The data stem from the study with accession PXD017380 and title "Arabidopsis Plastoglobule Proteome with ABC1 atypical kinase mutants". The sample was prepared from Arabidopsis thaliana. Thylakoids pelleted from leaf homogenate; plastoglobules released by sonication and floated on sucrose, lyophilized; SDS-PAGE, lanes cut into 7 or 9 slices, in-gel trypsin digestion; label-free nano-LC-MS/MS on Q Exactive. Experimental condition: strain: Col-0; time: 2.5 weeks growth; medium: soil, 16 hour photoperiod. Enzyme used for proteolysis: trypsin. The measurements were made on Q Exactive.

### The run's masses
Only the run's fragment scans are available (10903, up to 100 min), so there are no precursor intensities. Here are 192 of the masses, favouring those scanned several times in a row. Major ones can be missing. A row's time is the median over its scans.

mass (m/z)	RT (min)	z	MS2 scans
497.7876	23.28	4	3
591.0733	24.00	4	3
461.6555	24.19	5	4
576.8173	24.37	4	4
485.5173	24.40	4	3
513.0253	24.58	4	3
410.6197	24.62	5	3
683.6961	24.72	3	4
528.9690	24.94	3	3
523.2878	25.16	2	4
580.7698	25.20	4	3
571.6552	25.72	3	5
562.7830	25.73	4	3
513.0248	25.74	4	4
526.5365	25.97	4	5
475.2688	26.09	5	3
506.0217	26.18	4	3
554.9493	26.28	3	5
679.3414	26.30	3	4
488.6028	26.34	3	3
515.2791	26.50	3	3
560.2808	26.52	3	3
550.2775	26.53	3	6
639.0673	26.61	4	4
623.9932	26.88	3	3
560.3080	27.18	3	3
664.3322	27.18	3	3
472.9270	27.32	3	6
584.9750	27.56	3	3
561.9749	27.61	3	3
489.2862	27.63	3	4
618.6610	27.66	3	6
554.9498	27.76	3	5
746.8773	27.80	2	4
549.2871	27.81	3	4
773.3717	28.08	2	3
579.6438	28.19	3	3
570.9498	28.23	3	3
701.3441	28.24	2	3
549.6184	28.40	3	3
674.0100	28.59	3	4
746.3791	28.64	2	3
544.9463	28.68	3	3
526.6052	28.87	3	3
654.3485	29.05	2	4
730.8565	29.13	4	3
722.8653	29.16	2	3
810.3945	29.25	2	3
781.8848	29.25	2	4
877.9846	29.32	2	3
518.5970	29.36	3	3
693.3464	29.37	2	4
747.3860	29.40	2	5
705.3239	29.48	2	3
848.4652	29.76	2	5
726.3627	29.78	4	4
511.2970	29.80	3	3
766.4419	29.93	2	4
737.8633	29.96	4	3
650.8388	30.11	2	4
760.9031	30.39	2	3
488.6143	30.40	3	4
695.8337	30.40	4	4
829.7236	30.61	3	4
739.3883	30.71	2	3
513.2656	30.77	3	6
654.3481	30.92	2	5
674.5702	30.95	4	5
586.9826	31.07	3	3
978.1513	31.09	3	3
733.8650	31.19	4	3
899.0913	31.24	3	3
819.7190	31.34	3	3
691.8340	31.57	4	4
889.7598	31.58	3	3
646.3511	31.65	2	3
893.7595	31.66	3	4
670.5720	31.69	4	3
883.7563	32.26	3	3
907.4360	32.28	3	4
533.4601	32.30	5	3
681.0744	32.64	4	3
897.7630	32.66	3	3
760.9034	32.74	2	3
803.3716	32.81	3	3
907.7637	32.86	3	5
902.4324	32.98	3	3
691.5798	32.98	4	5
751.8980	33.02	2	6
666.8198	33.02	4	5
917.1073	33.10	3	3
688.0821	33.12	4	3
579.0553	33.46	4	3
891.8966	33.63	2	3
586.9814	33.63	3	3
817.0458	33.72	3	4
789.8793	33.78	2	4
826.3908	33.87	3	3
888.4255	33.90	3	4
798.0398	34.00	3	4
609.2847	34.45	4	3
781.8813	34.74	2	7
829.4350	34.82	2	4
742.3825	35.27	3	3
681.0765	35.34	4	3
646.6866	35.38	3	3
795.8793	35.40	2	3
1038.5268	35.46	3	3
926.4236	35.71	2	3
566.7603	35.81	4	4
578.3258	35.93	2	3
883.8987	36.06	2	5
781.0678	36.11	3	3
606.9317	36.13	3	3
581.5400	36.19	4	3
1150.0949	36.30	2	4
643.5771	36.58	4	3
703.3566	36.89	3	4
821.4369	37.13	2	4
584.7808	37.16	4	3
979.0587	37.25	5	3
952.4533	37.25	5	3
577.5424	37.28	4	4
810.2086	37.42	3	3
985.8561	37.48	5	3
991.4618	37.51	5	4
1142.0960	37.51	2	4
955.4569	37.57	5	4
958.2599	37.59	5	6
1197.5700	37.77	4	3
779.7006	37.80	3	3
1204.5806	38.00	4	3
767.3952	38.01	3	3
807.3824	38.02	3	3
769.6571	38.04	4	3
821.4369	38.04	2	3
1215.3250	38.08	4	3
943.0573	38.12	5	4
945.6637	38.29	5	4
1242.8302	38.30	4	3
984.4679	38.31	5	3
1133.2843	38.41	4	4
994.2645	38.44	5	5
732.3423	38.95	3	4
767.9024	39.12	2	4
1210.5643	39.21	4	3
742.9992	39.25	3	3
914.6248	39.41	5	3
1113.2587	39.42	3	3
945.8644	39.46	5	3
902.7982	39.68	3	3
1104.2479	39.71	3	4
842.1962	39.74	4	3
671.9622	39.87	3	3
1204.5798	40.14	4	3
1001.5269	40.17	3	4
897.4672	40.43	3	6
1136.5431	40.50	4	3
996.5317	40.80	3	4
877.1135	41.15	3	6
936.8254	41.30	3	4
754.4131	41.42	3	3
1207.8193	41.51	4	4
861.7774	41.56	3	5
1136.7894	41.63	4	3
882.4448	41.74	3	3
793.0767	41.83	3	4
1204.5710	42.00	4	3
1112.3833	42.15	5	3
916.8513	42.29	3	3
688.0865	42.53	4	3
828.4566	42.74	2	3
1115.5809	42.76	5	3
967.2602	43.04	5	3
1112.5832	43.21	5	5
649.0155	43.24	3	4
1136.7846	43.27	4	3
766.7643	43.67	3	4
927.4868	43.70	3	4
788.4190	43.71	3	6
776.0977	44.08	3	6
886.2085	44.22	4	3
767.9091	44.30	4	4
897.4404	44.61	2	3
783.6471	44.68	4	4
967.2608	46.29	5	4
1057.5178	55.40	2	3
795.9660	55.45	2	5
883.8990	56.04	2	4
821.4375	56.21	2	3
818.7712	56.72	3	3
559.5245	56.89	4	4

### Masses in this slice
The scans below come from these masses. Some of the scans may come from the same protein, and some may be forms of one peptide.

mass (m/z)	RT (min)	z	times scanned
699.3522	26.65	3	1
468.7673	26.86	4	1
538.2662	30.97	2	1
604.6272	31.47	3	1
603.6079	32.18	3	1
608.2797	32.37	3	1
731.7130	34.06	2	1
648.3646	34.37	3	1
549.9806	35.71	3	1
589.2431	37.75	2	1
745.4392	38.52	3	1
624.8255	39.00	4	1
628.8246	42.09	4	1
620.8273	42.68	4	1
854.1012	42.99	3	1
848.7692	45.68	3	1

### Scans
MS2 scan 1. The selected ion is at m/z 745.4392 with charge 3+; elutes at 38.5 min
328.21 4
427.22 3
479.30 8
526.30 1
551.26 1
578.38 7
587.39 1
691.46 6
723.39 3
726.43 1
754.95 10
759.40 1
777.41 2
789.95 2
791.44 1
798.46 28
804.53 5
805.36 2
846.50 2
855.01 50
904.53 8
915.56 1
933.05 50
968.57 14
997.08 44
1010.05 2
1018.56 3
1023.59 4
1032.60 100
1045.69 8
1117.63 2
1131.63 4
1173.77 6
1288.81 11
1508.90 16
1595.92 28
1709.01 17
Peak annotations:
427.22 b6
479.30 y4
526.30 b7
578.38 y5
587.39 y10²⁺
691.46 y6
726.43 b9
754.95 y13²⁺
789.95 y14-NH3²⁺
798.46 y14²⁺
804.53 y7
846.50 y15-NH3²⁺
855.01 y15²⁺
904.53 y16²⁺
915.56 y8-NH3
933.05 y17²⁺
968.57 y18²⁺
997.08 y19²⁺
1023.59 y20-H2O²⁺
1032.60 y20²⁺
1045.69 y9
1173.77 y10
1288.81 y11
1508.90 y13
1595.92 y14
1709.01 y15
Interpretation: AVAGAGVLSGYDKLQLIVFGKK
Posterior probability: 99%
Also possible: nothing close
Source protein: ADP,ATP carrier protein 1, mitochondrial (AAC1, P31167)

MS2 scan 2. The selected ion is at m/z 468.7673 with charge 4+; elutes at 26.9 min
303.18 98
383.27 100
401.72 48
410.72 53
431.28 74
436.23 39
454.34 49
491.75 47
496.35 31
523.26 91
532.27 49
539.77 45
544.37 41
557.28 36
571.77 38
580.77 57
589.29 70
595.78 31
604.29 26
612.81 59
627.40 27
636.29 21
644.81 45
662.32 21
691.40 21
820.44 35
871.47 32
Peak annotations:
303.18 y3
401.72 y7-H2O²⁺
410.72 y7²⁺
431.28 y4
454.34 b4
523.26 y9-H2O²⁺
532.27 y9²⁺
544.37 y5
580.77 y10-NH3²⁺
589.29 y10²⁺
627.40 y6-CH4SO
644.81 y11-NH3²⁺
691.40 y6
820.44 y7
871.47 y8-CH4SO
Interpretation: VKLLIQNQDEM(ox)IKAGR
Posterior probability: 80%
Also possible: VKLLIQNQDEM(ox)LKAGR [15%]
Leucine and isoleucine cannot be told apart here.
Source protein: ADP,ATP carrier protein 1, mitochondrial (AAC1, P31167) (or a close relative)

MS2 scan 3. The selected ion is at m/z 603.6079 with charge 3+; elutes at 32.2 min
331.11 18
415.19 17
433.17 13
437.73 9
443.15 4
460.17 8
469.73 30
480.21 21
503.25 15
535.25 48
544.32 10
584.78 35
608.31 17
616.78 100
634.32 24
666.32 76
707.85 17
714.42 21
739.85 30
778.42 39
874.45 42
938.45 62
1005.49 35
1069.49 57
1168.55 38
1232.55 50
Peak annotations:
469.73 y8²⁺
480.21 y4
503.25 y9-CH4SO²⁺
535.25 y9²⁺
608.31 y5
616.78 y10²⁺
634.32 y11-CH4SO²⁺
666.32 y11²⁺
707.85 y12-CH4SO²⁺
714.42 y7-CH4SO
739.85 y12²⁺
778.42 y7
874.45 y8-CH4SO
938.45 y8
1005.49 y9-CH4SO
1069.49 y9
1168.55 y10-CH4SO
1232.55 y10
Interpretation: DNTFVYMC(cam)GLKGM(ox)EK
Posterior probability: 99%
Also possible: nothing close
Source protein: Ferredoxin--NADP reductase, leaf isozyme 1, chloroplastic (LFNR1, Q9FKW6) (or a close relative)

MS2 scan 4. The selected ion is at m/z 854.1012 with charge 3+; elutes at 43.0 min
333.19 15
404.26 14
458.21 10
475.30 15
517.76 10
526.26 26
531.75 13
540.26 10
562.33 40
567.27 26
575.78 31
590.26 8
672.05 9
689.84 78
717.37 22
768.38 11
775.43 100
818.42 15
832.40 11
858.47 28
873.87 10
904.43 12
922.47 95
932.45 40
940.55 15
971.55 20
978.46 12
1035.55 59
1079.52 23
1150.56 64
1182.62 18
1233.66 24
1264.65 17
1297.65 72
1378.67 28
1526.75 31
Peak annotations:
333.19 int KGF
404.26 y4
458.21 b9-NH3²⁺
475.30 y5
531.75 b10-NH3²⁺
540.26 b10²⁺
562.33 y6
567.27 b11-NH3²⁺
575.78 b11²⁺
689.84 b13²⁺
717.37 b7
775.43 y9
818.42 b8
858.47 y10-CH4SO
922.47 y10
932.45 b9
1035.55 y11
1079.52 b10
1150.56 b11
1182.62 y12
1233.66 y13-CH4SO
1297.65 y13
1378.67 b13
Interpretation: TPGEKGFTNFALDFLM(ox)GGVSAAVSK
Posterior probability: 90%
Also possible: nothing close
Source protein: ADP,ATP carrier protein 1, mitochondrial (AAC1, P31167)

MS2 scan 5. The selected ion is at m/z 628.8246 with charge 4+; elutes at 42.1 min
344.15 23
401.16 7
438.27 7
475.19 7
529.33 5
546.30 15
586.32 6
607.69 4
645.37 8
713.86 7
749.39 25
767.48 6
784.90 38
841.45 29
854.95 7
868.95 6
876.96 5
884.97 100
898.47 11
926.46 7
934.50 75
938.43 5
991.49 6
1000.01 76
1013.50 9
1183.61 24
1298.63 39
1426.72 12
Peak annotations:
344.15 int IDD
401.16 b4
438.27 y3
475.19 int DDIM
713.86 y11²⁺
749.39 y12²⁺
784.90 y13²⁺
841.45 y14²⁺
884.97 y15²⁺
898.47 y6
926.46 b9-H2O
934.50 y16²⁺
991.49 y17-NH3²⁺
1000.01 y17²⁺
1013.50 y7
1183.61 y9
1298.63 y10
1426.72 y11
Interpretation: GIDDIMVSLAAKDGIDW(diox)LEYKK
Posterior probability: 85%
Also possible: none of these [15%]
Source protein: Ferredoxin--NADP reductase, leaf isozyme 1, chloroplastic (LFNR1, Q9FKW6)

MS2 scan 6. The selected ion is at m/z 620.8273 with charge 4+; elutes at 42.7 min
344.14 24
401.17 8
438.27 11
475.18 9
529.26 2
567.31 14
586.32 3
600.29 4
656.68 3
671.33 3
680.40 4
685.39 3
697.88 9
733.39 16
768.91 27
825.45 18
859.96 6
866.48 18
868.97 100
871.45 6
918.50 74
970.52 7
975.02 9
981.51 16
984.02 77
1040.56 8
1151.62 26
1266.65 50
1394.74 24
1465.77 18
Against scan 5, this peptide measures about 31.99 Da lighter. The peaks in common include scan 5's b4 and y3. Shifted by that mass: that scan's y6 to 866.48, y7 to 981.51, y9 to 1151.62, y10 to 1266.65, y11 to 1394.74.
Peak annotations:
401.17 b4
438.27 y3
475.18 int DDIM
567.31 y4
680.40 y5
697.88 y11²⁺
733.39 y12²⁺
768.91 y13²⁺
825.45 y14²⁺
859.96 y15-H2O²⁺
866.48 y6
868.97 y15²⁺
918.50 y16²⁺
975.02 y17-H2O²⁺
981.51 y7
984.02 y17²⁺
1040.56 y18²⁺
1151.62 y9
1266.65 y10
1394.74 y11
1465.77 y12
Interpretation: GIDDIMVSLAAKDGIDWLEYKK
Posterior probability: 99%
Also possible: nothing close
Source protein: Ferredoxin--NADP reductase, leaf isozyme 1, chloroplastic (LFNR1, Q9FKW6)

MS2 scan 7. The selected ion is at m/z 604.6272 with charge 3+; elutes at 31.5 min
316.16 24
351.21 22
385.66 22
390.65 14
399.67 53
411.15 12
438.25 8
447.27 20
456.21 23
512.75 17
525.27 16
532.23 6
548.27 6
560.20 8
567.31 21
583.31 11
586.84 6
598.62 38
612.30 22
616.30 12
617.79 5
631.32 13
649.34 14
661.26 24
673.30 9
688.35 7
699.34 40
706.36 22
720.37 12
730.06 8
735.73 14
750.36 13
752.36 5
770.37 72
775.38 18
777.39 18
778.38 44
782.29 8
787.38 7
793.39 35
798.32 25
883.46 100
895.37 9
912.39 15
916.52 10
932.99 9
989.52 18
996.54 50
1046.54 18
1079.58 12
Peak annotations:
351.21 y3
399.67 b7-H2O²⁺
456.21 b8-H2O²⁺
512.75 b9-H2O²⁺
525.27 y5
548.27 b10-H2O²⁺
567.31 y11²⁺
598.62 precursor-H2O³⁺
612.30 y6
661.26 b6-H2O
699.34 y7
752.36 y8-H2O
770.37 y8
778.38 y15²⁺
798.32 b7-H2O
883.46 y9
912.39 b8-NH3
996.54 y10
Interpretation: QQGDYSHILASSSSFGK
Posterior probability: 99%
Also possible: nothing close
Source protein: Electron transfer flavoprotein subunit alpha, mitochondrial (ETFA, Q9C6I6)

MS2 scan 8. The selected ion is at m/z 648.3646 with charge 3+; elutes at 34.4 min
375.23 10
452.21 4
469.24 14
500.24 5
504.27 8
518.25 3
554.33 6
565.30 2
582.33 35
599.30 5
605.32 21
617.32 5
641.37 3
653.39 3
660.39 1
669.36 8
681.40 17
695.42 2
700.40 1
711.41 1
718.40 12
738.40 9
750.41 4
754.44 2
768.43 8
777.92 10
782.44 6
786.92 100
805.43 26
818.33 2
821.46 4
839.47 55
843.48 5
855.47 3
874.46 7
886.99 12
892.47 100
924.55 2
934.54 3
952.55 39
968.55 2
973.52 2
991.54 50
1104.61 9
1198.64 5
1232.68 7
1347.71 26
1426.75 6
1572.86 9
Peak annotations:
469.24 int PKDQ
504.27 y4
582.33 int PKDQI
605.32 y5
681.40 int PKDQIV
700.40 y6-H2O
711.41 b7
718.40 y6
738.40 y13²⁺
777.92 y14-H2O²⁺
786.92 y14²⁺
805.43 y7
821.46 b8-H2O
839.47 b8
843.48 y15²⁺
874.46 y8-H2O
886.99 y16²⁺
892.47 y8
924.55 a9
934.54 b9-H2O
952.55 b9
973.52 y9-H2O
991.54 y9
1104.61 y10
1232.68 y11
1347.71 y12
1572.86 y14
Interpretation: AVSIPKDQIVSSLTEVEK
Posterior probability: 99%
Also possible: nothing close
Source protein: Calcium sensing receptor, chloroplastic (CAS, Q9FN48)

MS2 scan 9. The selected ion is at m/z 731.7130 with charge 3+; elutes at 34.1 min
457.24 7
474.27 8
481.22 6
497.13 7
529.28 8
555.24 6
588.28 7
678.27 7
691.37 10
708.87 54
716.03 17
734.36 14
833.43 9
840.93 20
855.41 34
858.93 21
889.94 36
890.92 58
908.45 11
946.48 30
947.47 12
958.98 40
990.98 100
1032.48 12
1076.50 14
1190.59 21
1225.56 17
Peak annotations:
734.36 y6
833.43 y7
855.41 y15²⁺
858.93 y16-CH4SO²⁺
890.92 y16²⁺
947.47 y8
990.98 y18²⁺
1076.50 y9
Interpretation: IVSIASTM(ox)GKLENVSNEWAK
Posterior probability: 90%
Also possible: nothing close
Source protein: T1N6.22 protein (T1N6.22, Q9LQ75)

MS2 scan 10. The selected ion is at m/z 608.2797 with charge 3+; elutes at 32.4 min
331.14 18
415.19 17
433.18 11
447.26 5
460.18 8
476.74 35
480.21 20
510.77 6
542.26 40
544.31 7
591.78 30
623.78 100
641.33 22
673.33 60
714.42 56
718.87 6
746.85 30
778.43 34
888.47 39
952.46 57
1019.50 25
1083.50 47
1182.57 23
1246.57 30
Against scan 3, this peptide measures about 14.02 Da heavier. The peaks in common include that scan's y4 and y7. Moved by the same mass, divided by the ion's charge: that scan's y8 to 952.46, y8²⁺ to 476.74, y9 to 1083.50, y9²⁺ to 542.26, y10 to 1246.57.
Peak annotations:
460.18 b4-H2O
476.74 y8²⁺
480.21 y4
542.26 y9²⁺
544.31 y5-CH4SO
591.78 y10-CH4SO²⁺
623.78 y10²⁺
641.33 y11-CH4SO²⁺
673.33 y11²⁺
714.42 y7-CH4SO
746.85 y12²⁺
778.43 y7
888.47 y8-CH4SO
952.46 y8
1019.50 y9-CH4SO
1083.50 y9
1182.57 y10-CH4SO
1246.57 y10
Interpretation: DNTFVYMC(pam)GLKGM(ox)EK
Posterior probability: 90%
Also possible: nothing close
Source protein: Ferredoxin--NADP reductase, leaf isozyme 1, chloroplastic (LFNR1, Q9FKW6) (or a close relative)

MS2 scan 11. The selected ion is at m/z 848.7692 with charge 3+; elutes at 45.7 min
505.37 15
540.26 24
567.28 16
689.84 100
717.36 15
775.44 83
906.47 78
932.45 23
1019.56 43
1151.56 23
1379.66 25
Relative to scan 4, the neutral mass is about 16.00 Da lighter. Shared peaks include that scan's b7, b9, b10²⁺, b13²⁺ and y9. Shifted by that mass: that scan's y10 to 906.47, y11 to 1019.56.
Peak annotations:
540.26 b10²⁺
567.28 b11-NH3²⁺
689.84 b13²⁺
717.36 b7
775.44 y9
906.47 y10
932.45 b9
1019.56 y11
Interpretation: TPGEKGFTNFALDFLMGGVSAAVSK
Posterior probability: 90%
Also possible: nothing close
Source protein: ADP,ATP carrier protein 1, mitochondrial (AAC1, P31167)

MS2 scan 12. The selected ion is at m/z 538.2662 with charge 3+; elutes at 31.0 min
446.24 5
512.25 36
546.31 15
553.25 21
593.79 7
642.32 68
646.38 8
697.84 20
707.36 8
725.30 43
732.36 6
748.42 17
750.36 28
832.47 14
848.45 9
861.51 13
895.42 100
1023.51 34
Peak annotations:
446.24 int PYKG
512.25 y9²⁺
553.25 y4
593.79 y10²⁺
642.32 y11²⁺
697.84 y12-H2O²⁺
725.30 y6
750.36 y13²⁺
895.42 y8
1023.51 y9
Interpretation: LSEPYKGIGDC(cam)FGR(me)
Posterior probability: 75%
Also possible: LSEPYKGIGD(me)C(cam)FGR [15%]; none of these [10%]
Localization is not certain.
Source protein: ADP,ATP carrier protein 1, mitochondrial (AAC1, P31167)

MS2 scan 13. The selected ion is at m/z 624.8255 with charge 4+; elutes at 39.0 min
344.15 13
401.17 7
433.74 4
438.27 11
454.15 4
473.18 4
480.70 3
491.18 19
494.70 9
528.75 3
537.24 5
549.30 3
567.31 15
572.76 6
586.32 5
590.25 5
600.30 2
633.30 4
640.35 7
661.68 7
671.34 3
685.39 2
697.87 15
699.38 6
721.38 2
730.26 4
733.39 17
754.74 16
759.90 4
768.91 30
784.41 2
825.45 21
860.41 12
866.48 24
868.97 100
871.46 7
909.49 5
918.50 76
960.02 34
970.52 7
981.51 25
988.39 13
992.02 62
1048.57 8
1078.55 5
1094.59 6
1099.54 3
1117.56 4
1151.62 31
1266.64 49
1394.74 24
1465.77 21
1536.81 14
Compared with scan 6, the neutral mass is about 15.99 Da heavier. The peaks in common include that scan's y11, y11²⁺, y12, y12²⁺, y13²⁺, y14²⁺, y15²⁺ and y16²⁺. Moved by the same mass, divided by the ion's charge: scan 6's y17²⁺ to 992.02, y18²⁺ to 1048.57.
Peak annotations:
344.15 int IDD
401.17 b4
433.74 y6²⁺
438.27 y3
567.31 y4
661.68 y17³⁺
697.87 y11²⁺
699.38 y18³⁺
733.39 y12²⁺
759.90 y13-H2O²⁺
768.91 y13²⁺
825.45 y14²⁺
866.48 y6
868.97 y15²⁺
909.49 y16-H2O²⁺
918.50 y16²⁺
960.02 y17-CH4SO²⁺
981.51 y7
992.02 y17²⁺
1048.57 y18²⁺
1094.59 y8
1151.62 y9
1266.64 y10
1394.74 y11
1465.77 y12
1536.81 y13
Interpretation: GIDDIM(ox)VSLAAKDGIDWLEYKK
Posterior probability: 99%
Also possible: nothing close
Source protein: Ferredoxin--NADP reductase, leaf isozyme 1, chloroplastic (LFNR1, Q9FKW6)

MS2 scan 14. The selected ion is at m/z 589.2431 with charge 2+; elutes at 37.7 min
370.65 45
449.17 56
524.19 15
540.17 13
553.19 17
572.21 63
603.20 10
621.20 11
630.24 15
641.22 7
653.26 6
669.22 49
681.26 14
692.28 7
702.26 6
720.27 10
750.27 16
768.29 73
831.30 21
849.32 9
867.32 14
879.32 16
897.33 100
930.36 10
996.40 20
Peak annotations:
669.22 b5
750.27 b6-H2O
768.29 b6
879.32 b7-H2O
897.33 b7
996.40 b8
Interpretation: SEQWNVEVY, carrying an aluminium ion in place of three protons (+23.958 Da) at an undetermined site
Posterior probability: 90%
Also possible: nothing close
Source protein: Ferredoxin--NADP reductase, leaf isozyme 1, chloroplastic (LFNR1, Q9FKW6)

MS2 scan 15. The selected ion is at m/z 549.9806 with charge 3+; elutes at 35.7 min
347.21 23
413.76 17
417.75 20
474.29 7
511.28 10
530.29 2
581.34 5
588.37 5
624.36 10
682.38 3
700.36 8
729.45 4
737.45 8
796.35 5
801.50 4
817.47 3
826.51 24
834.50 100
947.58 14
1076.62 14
Peak annotations:
417.75 y7²⁺
474.29 y8²⁺
511.28 y4
624.36 y5
737.45 y6
817.47 y7-NH3
834.50 y7
947.58 y8
1076.62 y9
Interpretation: NGISSLELPLIQHAR
Posterior probability: 99%
Also possible: nothing close
Source protein: Uroporphyrinogen-III synthase, chloroplastic (UROS, O48721)

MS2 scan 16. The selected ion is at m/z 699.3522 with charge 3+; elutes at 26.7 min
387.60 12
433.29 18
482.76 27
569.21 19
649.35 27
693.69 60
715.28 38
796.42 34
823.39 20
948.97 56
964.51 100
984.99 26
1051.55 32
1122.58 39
Peak annotations:
482.76 y9²⁺
569.21 b6-NH3
649.35 y6
693.69 precursor-NH3³⁺
715.28 b7-H2O
796.42 y7
823.39 b16-H2O²⁺
948.97 y18²⁺
964.51 y9
1051.55 y10
1122.58 y11
Interpretation: QAGEEAM(ox)KLASPAFSEASKK
Posterior probability: 90%
Also possible: nothing close
Source protein: Calcium sensing receptor, chloroplastic (CAS, Q9FN48)

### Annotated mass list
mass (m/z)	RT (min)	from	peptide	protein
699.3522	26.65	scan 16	QAGEEAM(ox)KLASPAFSEASKK	CAS
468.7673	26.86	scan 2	VKLLIQNQDEM(ox)IKAGR (I or L uncertain)	AAC1 (or a close relative)
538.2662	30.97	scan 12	LSEPYKGIGDC(cam)FGR(me) (site uncertain)	AAC1
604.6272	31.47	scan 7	QQGDYSHILASSSSFGK	ETFA
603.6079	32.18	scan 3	DNTFVYMC(cam)GLKGM(ox)EK	LFNR1 (or a close relative)
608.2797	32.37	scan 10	DNTFVYMC(pam)GLKGM(ox)EK	LFNR1 (or a close relative)
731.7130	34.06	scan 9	IVSIASTM(ox)GKLENVSNEWAK	T1N6.22
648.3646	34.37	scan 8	AVSIPKDQIVSSLTEVEK	CAS
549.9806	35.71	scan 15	NGISSLELPLIQHAR	UROS
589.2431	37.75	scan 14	SEQWNVEVY + an aluminium ion in place of three protons (+23.958 Da) (site open)	LFNR1
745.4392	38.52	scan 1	AVAGAGVLSGYDKLQLIVFGKK	AAC1
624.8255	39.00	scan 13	GIDDIM(ox)VSLAAKDGIDWLEYKK	LFNR1
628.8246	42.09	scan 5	GIDDIMVSLAAKDGIDW(diox)LEYKK	LFNR1
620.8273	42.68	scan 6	GIDDIMVSLAAKDGIDWLEYKK	LFNR1
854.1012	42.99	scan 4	TPGEKGFTNFALDFLM(ox)GGVSAAVSK	AAC1
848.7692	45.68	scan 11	TPGEKGFTNFALDFLMGGVSAAVSK	AAC1

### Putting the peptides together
- Scans 1, 2, 4, 11 and 12: 4 peptides of ADP,ATP carrier protein 1, mitochondrial (AAC1, P31167). These scans cover residues 71-95, 104-133 and 354-375 of its 381 residues. 1 of the peptides could also come from a close relative.
- Scans 3, 5, 6, 10, 13 and 14: 3 peptides of Ferredoxin--NADP reductase, leaf isozyme 1, chloroplastic (LFNR1, Q9FKW6). These scans cover residues 311-347 and 352-360 of its 360 residues. 1 of the peptides could also come from a close relative.
- Scans 8 and 16: 2 peptides of Calcium sensing receptor, chloroplastic (CAS, Q9FN48). These scans cover residues 58-75 and 115-134 of its 387 residues.